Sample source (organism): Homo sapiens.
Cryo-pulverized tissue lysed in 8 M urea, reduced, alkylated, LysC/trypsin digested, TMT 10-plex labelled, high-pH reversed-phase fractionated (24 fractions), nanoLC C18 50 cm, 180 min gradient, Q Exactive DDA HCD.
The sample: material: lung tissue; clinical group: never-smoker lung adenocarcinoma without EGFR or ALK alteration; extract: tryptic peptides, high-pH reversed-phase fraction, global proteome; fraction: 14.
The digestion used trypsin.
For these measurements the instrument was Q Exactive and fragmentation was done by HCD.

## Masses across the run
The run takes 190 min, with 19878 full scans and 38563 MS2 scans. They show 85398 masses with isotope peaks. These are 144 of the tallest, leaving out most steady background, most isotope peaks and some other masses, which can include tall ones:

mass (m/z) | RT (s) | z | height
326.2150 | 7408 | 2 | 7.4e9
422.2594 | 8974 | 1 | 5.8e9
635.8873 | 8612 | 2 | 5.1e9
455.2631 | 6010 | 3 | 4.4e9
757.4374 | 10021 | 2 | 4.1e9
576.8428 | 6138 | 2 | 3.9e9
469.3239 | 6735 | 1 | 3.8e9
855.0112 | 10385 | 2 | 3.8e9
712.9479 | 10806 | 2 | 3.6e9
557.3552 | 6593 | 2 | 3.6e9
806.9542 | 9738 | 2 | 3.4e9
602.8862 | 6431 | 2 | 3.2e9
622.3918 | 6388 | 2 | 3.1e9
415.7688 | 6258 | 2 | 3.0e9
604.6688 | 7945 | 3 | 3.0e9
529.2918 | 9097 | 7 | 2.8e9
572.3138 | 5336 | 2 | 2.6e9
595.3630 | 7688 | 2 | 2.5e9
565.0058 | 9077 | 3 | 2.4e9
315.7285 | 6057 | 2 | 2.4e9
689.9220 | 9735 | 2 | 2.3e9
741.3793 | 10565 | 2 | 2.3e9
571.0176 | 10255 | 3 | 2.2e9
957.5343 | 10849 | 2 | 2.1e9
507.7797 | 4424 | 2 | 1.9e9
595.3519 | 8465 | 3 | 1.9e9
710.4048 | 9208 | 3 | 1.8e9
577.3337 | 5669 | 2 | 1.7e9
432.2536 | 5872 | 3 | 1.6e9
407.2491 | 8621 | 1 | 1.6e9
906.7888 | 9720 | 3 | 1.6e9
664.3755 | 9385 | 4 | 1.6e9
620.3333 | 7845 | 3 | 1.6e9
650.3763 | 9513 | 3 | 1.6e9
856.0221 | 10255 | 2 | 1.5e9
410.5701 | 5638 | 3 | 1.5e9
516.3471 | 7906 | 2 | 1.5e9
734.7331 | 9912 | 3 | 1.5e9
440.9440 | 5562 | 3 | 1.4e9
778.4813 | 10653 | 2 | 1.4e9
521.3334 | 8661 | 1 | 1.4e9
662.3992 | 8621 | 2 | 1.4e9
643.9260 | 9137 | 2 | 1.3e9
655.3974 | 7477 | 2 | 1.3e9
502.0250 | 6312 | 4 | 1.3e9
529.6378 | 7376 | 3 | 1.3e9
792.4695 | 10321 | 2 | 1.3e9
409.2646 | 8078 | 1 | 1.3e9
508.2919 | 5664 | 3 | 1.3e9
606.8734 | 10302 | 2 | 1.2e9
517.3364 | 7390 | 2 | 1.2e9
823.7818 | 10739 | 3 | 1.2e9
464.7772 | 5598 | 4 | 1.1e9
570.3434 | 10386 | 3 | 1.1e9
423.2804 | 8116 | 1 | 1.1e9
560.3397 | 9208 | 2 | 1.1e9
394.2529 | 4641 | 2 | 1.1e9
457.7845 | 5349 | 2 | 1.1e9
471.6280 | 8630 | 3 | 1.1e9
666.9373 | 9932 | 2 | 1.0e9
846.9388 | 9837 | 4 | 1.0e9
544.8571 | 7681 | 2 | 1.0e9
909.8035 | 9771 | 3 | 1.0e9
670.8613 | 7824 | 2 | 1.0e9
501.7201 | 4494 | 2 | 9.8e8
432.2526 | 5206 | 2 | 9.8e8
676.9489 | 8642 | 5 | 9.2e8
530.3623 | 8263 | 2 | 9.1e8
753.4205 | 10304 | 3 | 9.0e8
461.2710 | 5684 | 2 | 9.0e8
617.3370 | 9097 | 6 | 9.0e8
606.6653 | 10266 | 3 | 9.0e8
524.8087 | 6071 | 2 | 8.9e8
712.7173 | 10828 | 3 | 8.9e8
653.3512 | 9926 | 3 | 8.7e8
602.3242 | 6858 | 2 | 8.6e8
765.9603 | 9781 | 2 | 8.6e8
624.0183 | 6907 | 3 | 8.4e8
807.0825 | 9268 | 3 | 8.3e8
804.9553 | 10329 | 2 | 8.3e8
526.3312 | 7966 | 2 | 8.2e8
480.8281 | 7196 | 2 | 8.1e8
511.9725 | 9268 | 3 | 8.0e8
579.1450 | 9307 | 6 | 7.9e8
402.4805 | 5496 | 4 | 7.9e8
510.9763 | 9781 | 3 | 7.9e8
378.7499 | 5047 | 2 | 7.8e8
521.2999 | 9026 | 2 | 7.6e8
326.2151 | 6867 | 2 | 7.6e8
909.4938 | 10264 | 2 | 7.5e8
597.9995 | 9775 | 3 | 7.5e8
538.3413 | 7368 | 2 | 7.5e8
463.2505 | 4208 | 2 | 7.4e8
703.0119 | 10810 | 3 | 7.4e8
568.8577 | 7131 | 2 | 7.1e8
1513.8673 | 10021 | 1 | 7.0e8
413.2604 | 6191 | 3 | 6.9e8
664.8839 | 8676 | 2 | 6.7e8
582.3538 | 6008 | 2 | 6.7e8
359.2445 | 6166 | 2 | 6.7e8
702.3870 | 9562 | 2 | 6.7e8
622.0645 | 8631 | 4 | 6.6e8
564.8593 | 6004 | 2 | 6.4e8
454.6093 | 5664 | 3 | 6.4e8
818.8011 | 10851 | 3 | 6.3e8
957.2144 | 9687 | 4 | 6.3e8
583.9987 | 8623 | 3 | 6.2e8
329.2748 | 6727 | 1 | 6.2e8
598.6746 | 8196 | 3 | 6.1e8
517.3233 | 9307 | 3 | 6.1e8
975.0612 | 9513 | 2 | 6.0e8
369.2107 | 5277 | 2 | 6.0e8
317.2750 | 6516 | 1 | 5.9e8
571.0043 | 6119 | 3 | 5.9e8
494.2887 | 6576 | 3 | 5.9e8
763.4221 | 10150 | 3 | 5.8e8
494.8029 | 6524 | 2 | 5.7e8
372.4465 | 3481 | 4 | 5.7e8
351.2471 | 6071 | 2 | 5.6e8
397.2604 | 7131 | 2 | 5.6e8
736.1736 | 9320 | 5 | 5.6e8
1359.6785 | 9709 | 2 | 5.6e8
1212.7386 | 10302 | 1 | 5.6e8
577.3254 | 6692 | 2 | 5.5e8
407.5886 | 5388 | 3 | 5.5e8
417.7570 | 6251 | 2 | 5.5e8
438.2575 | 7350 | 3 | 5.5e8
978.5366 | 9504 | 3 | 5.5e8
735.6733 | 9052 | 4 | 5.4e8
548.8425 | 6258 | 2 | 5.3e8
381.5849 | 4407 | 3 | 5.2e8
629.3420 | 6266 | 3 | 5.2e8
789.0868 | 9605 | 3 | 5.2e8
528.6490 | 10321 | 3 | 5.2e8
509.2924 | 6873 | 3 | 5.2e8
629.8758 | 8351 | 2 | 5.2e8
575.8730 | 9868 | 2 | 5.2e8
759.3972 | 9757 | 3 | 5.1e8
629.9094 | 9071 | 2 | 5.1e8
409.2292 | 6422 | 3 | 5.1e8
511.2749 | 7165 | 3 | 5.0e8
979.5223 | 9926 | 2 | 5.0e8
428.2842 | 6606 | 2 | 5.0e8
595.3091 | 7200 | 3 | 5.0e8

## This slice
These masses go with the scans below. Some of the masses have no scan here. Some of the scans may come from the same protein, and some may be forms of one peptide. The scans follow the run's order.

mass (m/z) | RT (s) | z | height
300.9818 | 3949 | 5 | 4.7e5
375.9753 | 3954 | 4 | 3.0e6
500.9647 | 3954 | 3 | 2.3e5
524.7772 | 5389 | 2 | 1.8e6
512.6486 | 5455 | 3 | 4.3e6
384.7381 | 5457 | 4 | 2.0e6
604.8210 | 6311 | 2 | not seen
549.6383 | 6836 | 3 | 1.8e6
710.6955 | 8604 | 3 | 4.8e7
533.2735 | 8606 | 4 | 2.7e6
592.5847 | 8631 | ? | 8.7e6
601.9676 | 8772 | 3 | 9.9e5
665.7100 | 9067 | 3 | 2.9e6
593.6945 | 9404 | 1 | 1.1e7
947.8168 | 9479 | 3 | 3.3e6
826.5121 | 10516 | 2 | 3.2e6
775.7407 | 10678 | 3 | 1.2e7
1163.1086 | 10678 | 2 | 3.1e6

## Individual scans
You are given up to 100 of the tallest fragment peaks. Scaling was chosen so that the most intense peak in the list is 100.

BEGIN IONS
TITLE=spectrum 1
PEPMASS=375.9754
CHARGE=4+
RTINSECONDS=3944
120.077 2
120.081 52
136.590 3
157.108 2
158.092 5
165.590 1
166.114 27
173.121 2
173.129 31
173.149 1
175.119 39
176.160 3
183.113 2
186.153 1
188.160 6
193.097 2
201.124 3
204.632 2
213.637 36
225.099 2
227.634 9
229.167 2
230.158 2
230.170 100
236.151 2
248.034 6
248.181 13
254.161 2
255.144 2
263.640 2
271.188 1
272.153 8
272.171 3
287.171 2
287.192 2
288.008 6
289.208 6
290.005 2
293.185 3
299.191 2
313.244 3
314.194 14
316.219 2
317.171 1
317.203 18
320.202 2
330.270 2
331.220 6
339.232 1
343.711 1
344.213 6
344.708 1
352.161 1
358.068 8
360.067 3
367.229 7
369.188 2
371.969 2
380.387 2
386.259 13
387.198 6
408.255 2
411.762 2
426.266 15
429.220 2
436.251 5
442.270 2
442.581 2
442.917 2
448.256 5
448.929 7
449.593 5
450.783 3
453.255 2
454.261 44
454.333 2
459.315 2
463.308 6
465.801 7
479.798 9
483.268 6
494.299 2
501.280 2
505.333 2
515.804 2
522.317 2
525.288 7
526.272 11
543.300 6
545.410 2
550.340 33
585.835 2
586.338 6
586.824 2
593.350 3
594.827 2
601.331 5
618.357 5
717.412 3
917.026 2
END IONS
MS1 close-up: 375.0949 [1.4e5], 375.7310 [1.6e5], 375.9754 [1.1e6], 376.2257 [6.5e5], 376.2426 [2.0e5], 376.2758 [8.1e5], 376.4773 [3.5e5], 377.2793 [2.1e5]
Peptide matches:
  (tmt)-SHFK(tmt)PDRR (near certain)
Protein: Secernin-3 (SCRN3, Q0VDG4)
Peak annotations:
- 120.081: imm F
- 157.108: y1-18
- 158.092: y1-17
- 166.114: y2(2+)
- 175.119: y1
- 227.634: b2(2+)
- 230.170: cleaved tag
- 263.640: y4-17(2+)
- 272.153: y4(2+)
- 289.208: a1
- 314.194: y2-17
- 317.203: b1
- 320.202: b4(3+)
- 331.220: y2
- 369.188: internal PDR
- 426.266: a2
- 429.220: y3-17
- 436.251: b2-18
- 442.270: y5-17(2+)
- 450.783: y5(2+)
- 454.261: b2
- 479.798: b4(2+)
- 505.333: internal FK(tmt)
- 515.804: y6-17(2+)
- 525.288: y4-18
- 526.272: y4-17
- 543.300: y4
- 585.835: b6(2+)
- 601.331: b3
- 717.412: internal FK(tmt)PD

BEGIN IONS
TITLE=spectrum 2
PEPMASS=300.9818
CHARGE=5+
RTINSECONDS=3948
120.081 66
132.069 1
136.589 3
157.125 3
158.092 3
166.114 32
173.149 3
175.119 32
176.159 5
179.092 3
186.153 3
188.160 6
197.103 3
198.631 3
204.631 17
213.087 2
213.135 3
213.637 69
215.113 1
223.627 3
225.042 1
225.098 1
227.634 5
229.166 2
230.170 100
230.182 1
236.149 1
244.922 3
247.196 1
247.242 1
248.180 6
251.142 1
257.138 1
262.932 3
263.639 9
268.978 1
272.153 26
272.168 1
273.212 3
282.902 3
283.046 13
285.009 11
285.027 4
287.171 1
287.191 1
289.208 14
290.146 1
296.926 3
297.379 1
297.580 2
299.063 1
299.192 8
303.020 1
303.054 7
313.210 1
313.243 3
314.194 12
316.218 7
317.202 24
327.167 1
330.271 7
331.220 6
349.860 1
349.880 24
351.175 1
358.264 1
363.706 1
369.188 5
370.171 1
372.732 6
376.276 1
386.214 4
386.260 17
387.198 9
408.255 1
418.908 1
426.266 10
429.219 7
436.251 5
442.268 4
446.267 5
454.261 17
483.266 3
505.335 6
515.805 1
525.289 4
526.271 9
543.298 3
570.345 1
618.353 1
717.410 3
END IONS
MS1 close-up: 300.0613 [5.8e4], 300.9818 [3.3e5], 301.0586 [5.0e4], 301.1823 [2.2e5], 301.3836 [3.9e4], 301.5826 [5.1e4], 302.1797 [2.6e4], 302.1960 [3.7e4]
Same neutral mass as scan 1, at another charge and at about the same time. Shared peaks include scan 1's b1, b2, b2(2+), y1, y2, y2(2+), y4 and y4(2+).
Peptide matches:
  (tmt)-SHFK(tmt)PDRR (near certain)
Protein: Secernin-3 (SCRN3, Q0VDG4)
Peak annotations:
- 120.081: imm F
- 158.092: y1-17
- 166.114: y2(2+)
- 175.119: y1
- 213.087: internal PD
- 215.113: y3-17(2+)
- 223.627: y3(2+)
- 227.634: b2(2+)
- 230.170: cleaved tag
- 263.639: y4-17(2+)
- 272.153: y4(2+)
- 289.208: a1
- 297.379: p-18(5+)
- 297.580: p-17(5+)
- 313.210: y2-18
- 314.194: y2-17
- 317.202: b1
- 331.220: y2
- 349.880: y6(3+)
- 369.188: internal PDR
- 426.266: a2
- 429.219: y3-17
- 436.251: b2-18
- 442.268: y5-17(2+)
- 454.261: b2
- 505.335: internal FK(tmt)
- 515.805: y6-17(2+)
- 525.289: y4-18
- 526.271: y4-17
- 543.298: y4
- 570.345: internal K(tmt)PD
- 717.410: internal FK(tmt)PD

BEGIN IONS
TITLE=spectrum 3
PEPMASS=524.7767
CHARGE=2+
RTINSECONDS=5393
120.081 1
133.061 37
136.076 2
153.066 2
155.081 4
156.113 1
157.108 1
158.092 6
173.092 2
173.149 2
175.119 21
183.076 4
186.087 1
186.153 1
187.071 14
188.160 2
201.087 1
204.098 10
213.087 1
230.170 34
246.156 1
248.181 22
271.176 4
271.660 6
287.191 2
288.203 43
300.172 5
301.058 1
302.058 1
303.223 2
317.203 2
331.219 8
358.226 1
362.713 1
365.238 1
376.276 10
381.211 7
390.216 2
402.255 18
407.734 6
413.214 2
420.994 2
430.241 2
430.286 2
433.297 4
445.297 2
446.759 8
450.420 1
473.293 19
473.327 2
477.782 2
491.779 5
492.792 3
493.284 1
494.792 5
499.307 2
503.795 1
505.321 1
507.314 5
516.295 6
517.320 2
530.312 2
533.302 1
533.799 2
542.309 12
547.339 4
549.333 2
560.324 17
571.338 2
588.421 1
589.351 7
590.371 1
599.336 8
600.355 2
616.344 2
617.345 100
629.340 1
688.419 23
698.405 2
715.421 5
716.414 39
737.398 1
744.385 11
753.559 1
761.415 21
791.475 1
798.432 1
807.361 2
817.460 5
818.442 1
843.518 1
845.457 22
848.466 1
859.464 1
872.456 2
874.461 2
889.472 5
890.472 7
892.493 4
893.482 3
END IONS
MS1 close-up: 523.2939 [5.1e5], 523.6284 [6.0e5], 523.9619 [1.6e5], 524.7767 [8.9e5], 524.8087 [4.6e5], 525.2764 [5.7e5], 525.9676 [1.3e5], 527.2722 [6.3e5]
Peptide matches:
  (tmt)-TAASGVEAN (near certain)
Protein: PDZ and LIM domain protein 1 (PDLIM1, O00151)
Peak annotations:
- 133.061: y1
- 173.092: internal EA-28
- 183.076: internal EA-18
- 186.087: y2-18
- 187.071: y2-17
- 201.087: internal EA
- 204.098: y2
- 230.170: cleaved tag
- 303.223: a1
- 331.219: b1
- 402.255: b2
- 445.297: a3
- 473.293: b3
- 542.309: b4-18
- 560.324: b4
- 589.351: a5
- 599.336: b5-18
- 617.345: b5
- 688.419: a6
- 698.405: b6-18
- 716.414: b6
- 817.460: a7
- 845.457: b7

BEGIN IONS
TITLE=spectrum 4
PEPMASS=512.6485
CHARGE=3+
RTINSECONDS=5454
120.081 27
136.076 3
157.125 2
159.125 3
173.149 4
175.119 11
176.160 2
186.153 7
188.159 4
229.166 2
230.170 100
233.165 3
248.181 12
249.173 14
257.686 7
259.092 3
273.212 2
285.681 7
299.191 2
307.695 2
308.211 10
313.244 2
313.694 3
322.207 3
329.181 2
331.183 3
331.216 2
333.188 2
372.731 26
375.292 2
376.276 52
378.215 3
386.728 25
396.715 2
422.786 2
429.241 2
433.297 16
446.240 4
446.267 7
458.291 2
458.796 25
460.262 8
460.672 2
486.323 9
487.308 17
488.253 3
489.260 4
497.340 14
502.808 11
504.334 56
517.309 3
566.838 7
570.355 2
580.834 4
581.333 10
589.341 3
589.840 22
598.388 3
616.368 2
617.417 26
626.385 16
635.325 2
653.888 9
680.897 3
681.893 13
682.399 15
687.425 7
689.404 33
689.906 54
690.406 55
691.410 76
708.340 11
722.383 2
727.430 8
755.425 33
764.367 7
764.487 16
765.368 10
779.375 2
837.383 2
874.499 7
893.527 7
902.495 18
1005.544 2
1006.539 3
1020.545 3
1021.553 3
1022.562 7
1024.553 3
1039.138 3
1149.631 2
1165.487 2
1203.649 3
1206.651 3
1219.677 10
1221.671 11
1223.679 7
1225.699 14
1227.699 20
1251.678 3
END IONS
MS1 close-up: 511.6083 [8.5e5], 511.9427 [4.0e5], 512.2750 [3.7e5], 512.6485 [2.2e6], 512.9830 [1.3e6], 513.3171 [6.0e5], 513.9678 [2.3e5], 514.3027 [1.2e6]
Peptide matches:
  (tmt)-KREEFIQK(tmt) (very likely)
Protein: Signal recognition particle receptor subunit alpha (SRPRA, P08240)
Peak annotations:
- 120.081: imm F
- 230.170: cleaved tag
- 249.173: b2-17(2+)
- 257.686: b2(2+)
- 313.694: b3-17(2+)
- 322.207: b3(2+)
- 376.276: y1
- 378.215: b4-17(2+)
- 386.728: b4(2+)
- 460.262: b5(2+)
- 486.323: y2-18
- 487.308: y2-17
- 497.340: b2-17
- 504.334: y2
- 580.834: b7(2+)
- 589.840: y7(2+)
- 617.417: y3
- 626.385: b3-17
- 755.425: b4-17
- 764.487: y4
- 893.527: y5
- 902.495: b5-17
- 1005.544: y6-17
- 1022.562: y6

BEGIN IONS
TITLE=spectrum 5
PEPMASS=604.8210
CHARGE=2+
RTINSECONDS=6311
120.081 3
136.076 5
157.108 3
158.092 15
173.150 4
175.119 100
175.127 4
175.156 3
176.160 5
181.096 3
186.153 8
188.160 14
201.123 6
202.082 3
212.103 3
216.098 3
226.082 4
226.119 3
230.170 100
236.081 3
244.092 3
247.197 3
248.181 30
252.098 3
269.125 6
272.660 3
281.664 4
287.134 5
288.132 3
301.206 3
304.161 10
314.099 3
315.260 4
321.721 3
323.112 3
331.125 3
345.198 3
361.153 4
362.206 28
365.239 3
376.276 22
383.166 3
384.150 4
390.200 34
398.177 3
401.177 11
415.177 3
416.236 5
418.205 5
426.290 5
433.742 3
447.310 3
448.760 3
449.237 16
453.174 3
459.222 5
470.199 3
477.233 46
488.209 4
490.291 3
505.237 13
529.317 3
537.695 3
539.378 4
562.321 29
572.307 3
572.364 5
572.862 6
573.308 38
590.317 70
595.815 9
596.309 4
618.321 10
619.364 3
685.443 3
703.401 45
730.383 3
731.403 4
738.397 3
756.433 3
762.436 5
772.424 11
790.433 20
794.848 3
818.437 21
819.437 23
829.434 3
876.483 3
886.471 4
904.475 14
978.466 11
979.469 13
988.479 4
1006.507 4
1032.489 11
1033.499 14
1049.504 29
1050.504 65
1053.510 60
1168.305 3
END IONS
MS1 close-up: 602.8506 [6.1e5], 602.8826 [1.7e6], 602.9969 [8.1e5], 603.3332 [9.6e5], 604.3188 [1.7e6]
Peptide matches:
  (tmt)-C(cam)SILSNER with an M+1 precursor (near certain)
Protein: Ral GTPase-activating protein subunit alpha-2 (RALGAPA2, Q2PPJ7)
Peak annotations:
- 157.108: y1-18
- 158.092: y1-17
- 175.119: y1
- 201.123: internal SI
- 202.082: internal SN
- 216.098: internal NE-28
- 226.082: internal NE-18
- 230.170: cleaved tag
- 244.092: internal NE
- 287.134: y2-17
- 304.161: y2
- 331.125: internal SNE
- 362.206: a1
- 390.200: b1
- 401.177: y3-17
- 418.205: y3
- 449.237: a2
- 459.222: b2-18
- 477.233: b2
- 488.209: y4-17
- 505.237: y4
- 562.321: a3
- 572.307: b3-18
- 573.308: b3-18 13C
- 590.317: b3
- 618.321: y5
- 703.401: b4
- 731.403: y6
- 762.436: a5
- 772.424: b5-18
- 790.433: b5
- 818.437: y7
- 819.437: y7 13C
- 876.483: a6
- 886.471: b6-18
- 904.475: b6

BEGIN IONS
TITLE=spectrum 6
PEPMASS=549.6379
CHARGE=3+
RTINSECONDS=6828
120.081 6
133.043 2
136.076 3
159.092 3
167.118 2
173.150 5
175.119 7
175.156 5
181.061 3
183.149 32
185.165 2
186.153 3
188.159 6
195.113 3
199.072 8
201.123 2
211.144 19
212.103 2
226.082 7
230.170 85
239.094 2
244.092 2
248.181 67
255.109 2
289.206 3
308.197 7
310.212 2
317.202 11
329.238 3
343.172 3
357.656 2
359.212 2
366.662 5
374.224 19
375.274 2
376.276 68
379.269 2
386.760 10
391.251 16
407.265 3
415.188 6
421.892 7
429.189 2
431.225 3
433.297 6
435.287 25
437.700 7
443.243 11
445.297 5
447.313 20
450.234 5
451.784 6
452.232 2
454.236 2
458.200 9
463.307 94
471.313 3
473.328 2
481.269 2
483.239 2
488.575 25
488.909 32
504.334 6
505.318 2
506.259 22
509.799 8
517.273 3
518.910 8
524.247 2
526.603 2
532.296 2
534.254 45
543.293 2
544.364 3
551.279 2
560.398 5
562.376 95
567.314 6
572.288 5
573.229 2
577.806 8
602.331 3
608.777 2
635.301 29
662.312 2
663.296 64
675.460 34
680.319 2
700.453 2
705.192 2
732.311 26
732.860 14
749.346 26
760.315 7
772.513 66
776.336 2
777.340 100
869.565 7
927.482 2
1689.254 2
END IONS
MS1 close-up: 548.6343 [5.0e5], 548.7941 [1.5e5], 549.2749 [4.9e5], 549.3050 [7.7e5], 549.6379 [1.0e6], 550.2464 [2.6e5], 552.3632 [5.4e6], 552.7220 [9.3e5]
Peptide matches:
  (tmt)-SGC(cam)ENPPIVSK(tmt) with an M+1 precursor (near certain)
Protein: TOX high mobility group box family member 4 (TOX4, O94842)
Peak annotations:
- 133.043: imm C(cam)
- 167.118: internal PP-28
- 183.149: internal PI-28
- 195.113: internal PP
- 211.144: internal PI
- 212.103: internal NP
- 226.082: internal EN-18
- 230.170: cleaved tag
- 244.092: internal EN
- 289.206: a1
- 308.197: internal PPI
- 310.212: internal PIV
- 317.202: b1
- 374.224: b2
- 376.276: y1
- 386.760: y5(2+)
- 407.265: internal PPIV
- 435.287: y6(2+)
- 445.297: y2-18
- 463.307: y2
- 506.259: a3
- 534.254: b3
- 544.364: y3-18
- 562.376: y3
- 635.301: a4
- 663.296: b4
- 675.460: y4
- 749.346: a5
- 760.315: b5-17
- 772.513: y5
- 777.340: b5
- 869.565: y6

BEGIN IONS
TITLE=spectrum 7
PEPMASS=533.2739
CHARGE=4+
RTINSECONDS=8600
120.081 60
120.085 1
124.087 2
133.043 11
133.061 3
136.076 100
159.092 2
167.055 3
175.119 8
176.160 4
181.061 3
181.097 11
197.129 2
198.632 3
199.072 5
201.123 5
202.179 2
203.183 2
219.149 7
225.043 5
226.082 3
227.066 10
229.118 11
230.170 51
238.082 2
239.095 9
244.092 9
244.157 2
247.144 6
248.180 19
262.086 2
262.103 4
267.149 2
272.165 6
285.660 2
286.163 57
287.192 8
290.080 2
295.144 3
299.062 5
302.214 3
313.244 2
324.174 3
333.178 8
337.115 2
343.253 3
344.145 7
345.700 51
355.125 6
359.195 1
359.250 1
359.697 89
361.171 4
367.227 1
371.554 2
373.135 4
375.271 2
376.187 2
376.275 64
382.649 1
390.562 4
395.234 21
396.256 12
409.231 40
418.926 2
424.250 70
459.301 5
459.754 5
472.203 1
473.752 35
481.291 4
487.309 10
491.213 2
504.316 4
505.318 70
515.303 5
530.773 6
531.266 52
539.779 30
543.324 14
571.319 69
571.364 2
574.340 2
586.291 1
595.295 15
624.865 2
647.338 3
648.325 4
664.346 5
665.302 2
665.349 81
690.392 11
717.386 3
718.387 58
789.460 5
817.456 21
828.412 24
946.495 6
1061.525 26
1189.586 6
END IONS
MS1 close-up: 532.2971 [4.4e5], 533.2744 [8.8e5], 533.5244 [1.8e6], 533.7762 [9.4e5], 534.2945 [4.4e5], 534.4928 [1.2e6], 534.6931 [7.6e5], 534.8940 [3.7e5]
Peptide matches:
  (tmt)-GHFFVEDQIYC(cam)EK(tmt) (near certain)
Protein: PDZ and LIM domain protein 1 (PDLIM1, O00151)
Peak annotations:
- 120.081: imm F
- 133.043: imm C(cam)
- 136.076: imm Y
- 201.123: internal VE-28
- 219.149: internal FV-28
- 229.118: internal VE
- 230.170: cleaved tag
- 244.092: internal DQ
- 244.157: y2-18(2+)
- 247.144: internal FV
- 262.086: internal C(cam)E-28
- 267.149: internal FF-28
- 286.163: b3(2+)
- 287.192: b1
- 290.080: internal C(cam)E
- 295.144: internal FF
- 324.174: y3-18(2+)
- 333.178: y3(2+)
- 344.145: internal VED
- 355.125: internal EDQ-18
- 359.250: y1-17
- 359.697: b4(2+)
- 373.135: internal EDQ
- 376.187: internal FVE
- 376.275: y1
- 396.256: a2
- 409.231: b5(2+)
- 424.250: b2
- 472.203: internal VEDQ
- 473.752: b6(2+)
- 487.309: y2-18
- 491.213: internal FVED
- 505.318: y2
- 531.266: b7(2+)
- 543.324: a3
- 571.319: b3
- 586.291: b8-18(2+)
- 595.295: b8(2+)
- 647.338: y3-18
- 648.325: y3-17
- 665.349: y3
- 690.392: a4
- 718.387: b4
- 789.460: a5
- 817.456: b5
- 828.412: y4
- 946.495: b6
- 1061.525: b7
- 1189.586: b8

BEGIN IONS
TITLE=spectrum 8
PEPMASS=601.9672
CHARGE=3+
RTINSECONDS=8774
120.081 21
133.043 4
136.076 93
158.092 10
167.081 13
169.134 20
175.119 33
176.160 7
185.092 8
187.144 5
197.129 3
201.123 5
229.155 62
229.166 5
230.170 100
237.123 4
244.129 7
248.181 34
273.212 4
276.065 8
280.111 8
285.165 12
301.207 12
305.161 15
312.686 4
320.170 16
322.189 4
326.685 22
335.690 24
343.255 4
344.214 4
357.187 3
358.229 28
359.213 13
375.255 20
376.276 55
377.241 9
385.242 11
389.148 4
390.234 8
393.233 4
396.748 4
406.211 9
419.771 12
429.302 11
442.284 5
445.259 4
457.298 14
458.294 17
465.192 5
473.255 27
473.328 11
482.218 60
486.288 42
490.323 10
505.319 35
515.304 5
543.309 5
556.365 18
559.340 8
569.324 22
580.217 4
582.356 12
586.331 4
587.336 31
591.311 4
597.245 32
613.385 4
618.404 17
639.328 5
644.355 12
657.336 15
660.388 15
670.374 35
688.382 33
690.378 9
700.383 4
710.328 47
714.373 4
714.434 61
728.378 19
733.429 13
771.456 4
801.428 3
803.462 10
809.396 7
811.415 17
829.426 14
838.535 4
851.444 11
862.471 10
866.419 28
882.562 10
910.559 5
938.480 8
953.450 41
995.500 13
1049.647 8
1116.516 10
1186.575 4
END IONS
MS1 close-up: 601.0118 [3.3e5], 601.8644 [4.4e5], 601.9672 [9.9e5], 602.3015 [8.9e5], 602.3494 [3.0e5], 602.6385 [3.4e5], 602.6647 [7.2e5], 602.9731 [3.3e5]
Peptide matches:
  (tmt)-AGQTTYSGVIDC(cam)FR (near certain)
Protein: Electrogenic aspartate/glutamate antiporter SLC25A13, mitochondrial (SLC25A13, Q9UJS0) (or a close relative)
Peak annotations:
- 120.081: imm F
- 133.043: imm C(cam)
- 136.076: imm Y
- 158.092: y1-17
- 175.119: y1
- 230.170: cleaved tag
- 244.129: internal SGV
- 273.212: a1
- 276.065: internal DC(cam)
- 301.207: b1
- 305.161: y2-17
- 322.189: y2
- 358.229: b2
- 389.148: internal IDC(cam)
- 458.294: a3
- 465.192: y3-17
- 482.218: y3
- 486.288: b3
- 559.340: a4
- 569.324: b4-18
- 580.217: y4-17
- 587.336: b4
- 597.245: y4
- 660.388: a5
- 670.374: b5-18
- 688.382: b5
- 710.328: y5
- 809.396: y6
- 851.444: b6
- 866.419: y7
- 938.480: b7
- 953.450: y8
- 995.500: b8
- 1116.516: y9

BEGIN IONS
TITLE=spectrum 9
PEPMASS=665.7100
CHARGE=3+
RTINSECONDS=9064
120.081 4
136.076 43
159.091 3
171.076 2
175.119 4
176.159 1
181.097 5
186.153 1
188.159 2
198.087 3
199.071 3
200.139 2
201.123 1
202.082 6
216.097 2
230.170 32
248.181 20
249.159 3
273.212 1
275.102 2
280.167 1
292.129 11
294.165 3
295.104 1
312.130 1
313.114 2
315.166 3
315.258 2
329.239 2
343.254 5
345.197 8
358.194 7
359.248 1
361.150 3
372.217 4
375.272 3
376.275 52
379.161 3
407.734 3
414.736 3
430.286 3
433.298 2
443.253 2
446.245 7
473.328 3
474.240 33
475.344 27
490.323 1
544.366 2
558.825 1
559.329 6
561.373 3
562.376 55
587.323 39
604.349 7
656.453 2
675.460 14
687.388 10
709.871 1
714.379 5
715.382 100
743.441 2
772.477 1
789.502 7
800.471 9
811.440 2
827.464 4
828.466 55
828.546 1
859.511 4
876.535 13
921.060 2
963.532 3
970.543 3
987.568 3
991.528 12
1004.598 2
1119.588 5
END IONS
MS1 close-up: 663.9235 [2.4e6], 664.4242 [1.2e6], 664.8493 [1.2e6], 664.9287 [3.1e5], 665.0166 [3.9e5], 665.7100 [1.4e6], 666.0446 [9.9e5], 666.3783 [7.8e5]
Peptide matches:
  (tmt)-DEIQIYQSNLSVK(tmt) (near certain)
Protein: Secernin-3 (SCRN3, Q0VDG4)
Peak annotations:
- 136.076: imm Y
- 198.087: internal QS-18
- 201.123: internal LS
- 202.082: internal SN
- 216.097: internal QS
- 230.170: cleaved tag
- 292.129: internal YQ
- 315.166: internal SNL
- 345.197: b1
- 359.248: y1-17
- 361.150: internal YQS-18
- 376.275: y1
- 379.161: internal YQS
- 446.245: a2
- 474.240: b2
- 475.344: y2
- 544.366: y3-18
- 559.329: a3
- 562.376: y3
- 587.323: b3
- 675.460: y4
- 687.388: a4
- 715.382: b4
- 772.477: y5-17
- 789.502: y5
- 800.471: a5
- 811.440: b5-17
- 828.466: b5
- 859.511: y6-17
- 876.535: y6
- 963.532: a6
- 987.568: y7-17
- 991.528: b6
- 1004.598: y7
- 1119.588: b7

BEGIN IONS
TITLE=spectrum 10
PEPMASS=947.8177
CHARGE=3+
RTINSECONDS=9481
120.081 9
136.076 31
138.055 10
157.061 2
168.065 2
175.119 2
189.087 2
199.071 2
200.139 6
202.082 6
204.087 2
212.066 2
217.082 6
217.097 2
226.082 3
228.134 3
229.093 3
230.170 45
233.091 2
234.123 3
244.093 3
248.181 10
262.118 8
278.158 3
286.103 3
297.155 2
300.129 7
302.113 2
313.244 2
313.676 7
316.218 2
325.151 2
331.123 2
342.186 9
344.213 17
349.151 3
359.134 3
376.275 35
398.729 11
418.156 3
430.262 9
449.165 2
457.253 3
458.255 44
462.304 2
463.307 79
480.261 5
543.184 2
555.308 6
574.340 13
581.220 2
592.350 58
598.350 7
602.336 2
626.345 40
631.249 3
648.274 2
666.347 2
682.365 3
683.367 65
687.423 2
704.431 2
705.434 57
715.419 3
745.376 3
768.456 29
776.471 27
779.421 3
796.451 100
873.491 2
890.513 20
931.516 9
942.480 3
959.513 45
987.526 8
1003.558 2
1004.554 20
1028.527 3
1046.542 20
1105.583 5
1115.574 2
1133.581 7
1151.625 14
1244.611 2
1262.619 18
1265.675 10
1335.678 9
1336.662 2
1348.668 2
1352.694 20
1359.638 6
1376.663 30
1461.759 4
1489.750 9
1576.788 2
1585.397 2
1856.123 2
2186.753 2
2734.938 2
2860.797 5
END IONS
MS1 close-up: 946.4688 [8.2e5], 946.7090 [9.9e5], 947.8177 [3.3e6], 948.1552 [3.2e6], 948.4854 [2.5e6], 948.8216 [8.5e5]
Peptide matches:
  (tmt)-NNPAGLYSSENISNFNNALESK(tmt) (near certain)
Protein: PDZ and LIM domain protein 1 (PDLIM1, O00151)
Peak annotations:
- 120.081: imm F
- 136.076: imm Y
- 189.087: internal SE-28
- 199.071: internal SE-18
- 200.139: internal NI-28
- 202.082: internal SN
- 217.082: internal SE
- 226.082: internal EN-18
- 228.134: internal NI
- 229.093: internal NN
- 230.170: cleaved tag
- 234.123: internal NF-28
- 244.093: internal EN
- 262.118: internal NF
- 300.129: internal NNA
- 316.218: a1
- 331.123: internal SEN
- 344.213: b1
- 349.151: internal SNF
- 376.275: y1
- 418.156: internal SSEN
- 430.262: a2
- 458.255: b2
- 463.307: y2
- 555.308: b3
- 574.340: y3-18
- 592.350: y3
- 598.350: a4
- 626.345: b4
- 666.347: b5-17
- 683.367: b5
- 687.423: y4-18
- 705.434: y4
- 768.456: a6
- 776.471: y5
- 779.421: b6-17
- 796.451: b6
- 873.491: y6-17
- 890.513: y6
- 931.516: a7
- 942.480: b7-17
- 959.513: b7
- 987.526: y7-17
- 1004.554: y7
- 1028.527: b8-18
- 1046.542: b8
- 1105.583: a9
- 1115.574: b9-18
- 1133.581: b9
- 1151.625: y8
- 1244.611: b10-18
- 1262.619: b10
- 1265.675: y9
- 1335.678: y10-17
- 1348.668: a11
- 1352.694: y10
- 1359.638: b11-17
- 1376.663: b11
- 1461.759: a12
- 1489.750: b12
- 1576.788: b13

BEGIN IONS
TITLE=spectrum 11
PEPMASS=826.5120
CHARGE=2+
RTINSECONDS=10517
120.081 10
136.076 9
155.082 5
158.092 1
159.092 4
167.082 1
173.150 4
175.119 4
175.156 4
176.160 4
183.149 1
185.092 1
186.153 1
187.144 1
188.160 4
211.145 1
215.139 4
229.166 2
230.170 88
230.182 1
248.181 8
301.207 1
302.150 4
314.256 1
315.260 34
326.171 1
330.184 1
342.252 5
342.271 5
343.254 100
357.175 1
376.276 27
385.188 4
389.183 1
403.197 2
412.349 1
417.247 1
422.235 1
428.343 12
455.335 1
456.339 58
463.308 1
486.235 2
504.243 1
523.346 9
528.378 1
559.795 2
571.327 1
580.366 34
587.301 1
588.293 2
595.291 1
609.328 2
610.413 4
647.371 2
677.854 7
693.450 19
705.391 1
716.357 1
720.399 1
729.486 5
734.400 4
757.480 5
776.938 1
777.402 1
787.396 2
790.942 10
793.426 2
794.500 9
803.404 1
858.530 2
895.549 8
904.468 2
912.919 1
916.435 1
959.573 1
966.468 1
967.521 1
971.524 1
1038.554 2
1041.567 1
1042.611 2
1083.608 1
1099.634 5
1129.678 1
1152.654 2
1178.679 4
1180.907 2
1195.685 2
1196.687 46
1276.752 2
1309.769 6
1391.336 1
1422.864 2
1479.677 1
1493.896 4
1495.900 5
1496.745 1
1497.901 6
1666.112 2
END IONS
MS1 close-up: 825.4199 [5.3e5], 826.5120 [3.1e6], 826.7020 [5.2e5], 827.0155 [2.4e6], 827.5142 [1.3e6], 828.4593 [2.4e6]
Peptide matches:
  (tmt)-LLPGFTTLGFK(tmt) (near certain)
Protein: Bromodomain-containing protein 9 (BRD9, Q9H8M2)
Peak annotations:
- 120.081: imm F
- 155.082: internal PG
- 183.149: internal LP-28
- 187.144: internal TL-28
- 211.145: internal LP
- 215.139: internal TL
- 230.170: cleaved tag
- 302.150: internal PGF
- 315.260: a1
- 343.254: b1
- 376.276: y1
- 403.197: internal PGFT
- 428.343: a2
- 456.339: b2
- 504.243: internal PGFTT
- 523.346: y2
- 580.366: y3
- 610.413: b4
- 693.450: y4
- 729.486: a5
- 757.480: b5
- 794.500: y5
- 858.530: b6
- 895.549: y6
- 959.573: b7
- 1042.611: y7
- 1099.634: y8
- 1129.678: b9
- 1178.679: y9-18
- 1196.687: y9
- 1276.752: b10
- 1309.769: y10

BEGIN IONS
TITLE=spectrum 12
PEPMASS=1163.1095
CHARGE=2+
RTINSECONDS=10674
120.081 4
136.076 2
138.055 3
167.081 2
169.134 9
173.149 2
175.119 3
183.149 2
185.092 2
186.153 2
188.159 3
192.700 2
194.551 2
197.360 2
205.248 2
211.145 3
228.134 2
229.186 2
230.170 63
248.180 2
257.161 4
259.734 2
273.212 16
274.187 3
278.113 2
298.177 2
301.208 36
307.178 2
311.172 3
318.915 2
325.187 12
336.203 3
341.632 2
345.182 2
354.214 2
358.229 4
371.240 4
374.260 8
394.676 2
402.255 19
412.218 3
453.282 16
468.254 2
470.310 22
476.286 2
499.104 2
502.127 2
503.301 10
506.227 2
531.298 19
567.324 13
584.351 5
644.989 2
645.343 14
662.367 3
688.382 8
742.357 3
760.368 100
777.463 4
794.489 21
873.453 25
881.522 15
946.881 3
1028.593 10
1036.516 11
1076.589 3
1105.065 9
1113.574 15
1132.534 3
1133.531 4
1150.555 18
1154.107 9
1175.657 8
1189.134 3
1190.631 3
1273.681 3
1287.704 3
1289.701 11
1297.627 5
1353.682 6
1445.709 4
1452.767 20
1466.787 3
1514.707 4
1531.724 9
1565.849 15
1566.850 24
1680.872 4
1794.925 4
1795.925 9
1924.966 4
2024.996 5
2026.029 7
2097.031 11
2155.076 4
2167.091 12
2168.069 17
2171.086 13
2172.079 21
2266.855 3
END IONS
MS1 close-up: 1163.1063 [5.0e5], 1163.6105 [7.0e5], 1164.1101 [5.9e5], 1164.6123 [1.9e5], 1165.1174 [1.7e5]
Peptide matches:
  (tmt)-ATENDIYNFFSPLNPVRV (near certain)
Protein: Heterogeneous nuclear ribonucleoprotein F (HNRNPF, P52597) (or a close relative)
Peak annotations:
- 120.081: imm F
- 136.076: imm Y
- 167.081: internal SP-18
- 183.149: internal PL-28
- 185.092: internal SP
- 211.145: internal PL
- 228.134: internal LN
- 230.170: cleaved tag
- 257.161: y2-17
- 273.212: a1
- 274.187: y2
- 278.113: internal YN
- 298.177: internal SPL
- 301.208: b1
- 311.172: internal NPV
- 325.187: internal PLN
- 374.260: a2
- 402.255: b2
- 412.218: internal SPLN
- 453.282: y4-17
- 470.310: y4
- 503.301: a3
- 506.227: internal NDIY
- 531.298: b3
- 567.324: y5-17
- 584.351: y5
- 645.343: b4
- 742.357: b5-18
- 760.368: b5
- 777.463: y7-17
- 794.489: y7
- 873.453: b6
- 881.522: y8
- 1028.593: y9
- 1036.516: b7
- 1133.531: b8-17
- 1150.555: b8
- 1154.107: p-18(2+)
- 1175.657: y10
- 1289.701: y11
- 1297.627: b9
- 1452.767: y12
- 1514.707: b11-17
- 1531.724: b11
- 1565.849: y13
- 1566.850: y13 13C
- 1680.872: y14
- 1794.925: y15
- 2024.996: y17

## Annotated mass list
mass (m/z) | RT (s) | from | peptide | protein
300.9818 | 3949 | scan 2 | (tmt)-SHFK(tmt)PDRR | SCRN3
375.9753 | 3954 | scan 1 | (tmt)-SHFK(tmt)PDRR | SCRN3
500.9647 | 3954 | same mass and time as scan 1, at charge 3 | (tmt)-SHFK(tmt)PDRR | SCRN3
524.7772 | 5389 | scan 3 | (tmt)-TAASGVEAN | PDLIM1
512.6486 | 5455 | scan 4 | (tmt)-KREEFIQK(tmt) | SRPRA
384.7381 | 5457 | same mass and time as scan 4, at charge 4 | (tmt)-KREEFIQK(tmt) | SRPRA
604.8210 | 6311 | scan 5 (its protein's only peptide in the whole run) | (tmt)-C(cam)SILSNER with an M+1 precursor | RALGAPA2 (rests on one peptide)
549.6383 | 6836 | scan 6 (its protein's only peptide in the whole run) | (tmt)-SGC(cam)ENPPIVSK(tmt) with an M+1 precursor | TOX4 (rests on one peptide)
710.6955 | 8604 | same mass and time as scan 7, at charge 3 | (tmt)-GHFFVEDQIYC(cam)EK(tmt) | PDLIM1
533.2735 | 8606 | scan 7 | (tmt)-GHFFVEDQIYC(cam)EK(tmt) | PDLIM1
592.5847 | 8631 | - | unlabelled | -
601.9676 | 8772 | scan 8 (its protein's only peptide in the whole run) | (tmt)-AGQTTYSGVIDC(cam)FR | SLC25A13 (or a close relative) (rests on one peptide)
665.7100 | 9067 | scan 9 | (tmt)-DEIQIYQSNLSVK(tmt) | SCRN3
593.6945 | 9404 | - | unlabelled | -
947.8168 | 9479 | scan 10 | (tmt)-NNPAGLYSSENISNFNNALESK(tmt) | PDLIM1
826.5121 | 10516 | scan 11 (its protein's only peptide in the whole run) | (tmt)-LLPGFTTLGFK(tmt) | BRD9 (rests on one peptide)
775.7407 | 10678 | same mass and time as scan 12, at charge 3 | (tmt)-ATENDIYNFFSPLNPVRV | HNRNPF (or a close relative)
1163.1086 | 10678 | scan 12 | (tmt)-ATENDIYNFFSPLNPVRV | HNRNPF (or a close relative)

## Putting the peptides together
- Scans 1, 2 and 9: 2 peptides of Secernin-3 (SCRN3, Q0VDG4). These scans cover residues 339-346 and 409-421 of its 424 residues.
- Scans 3, 7 and 10: 3 peptides of PDZ and LIM domain protein 1 (PDLIM1, O00151). These scans cover residues 145-175 and 297-309 of its 329 residues.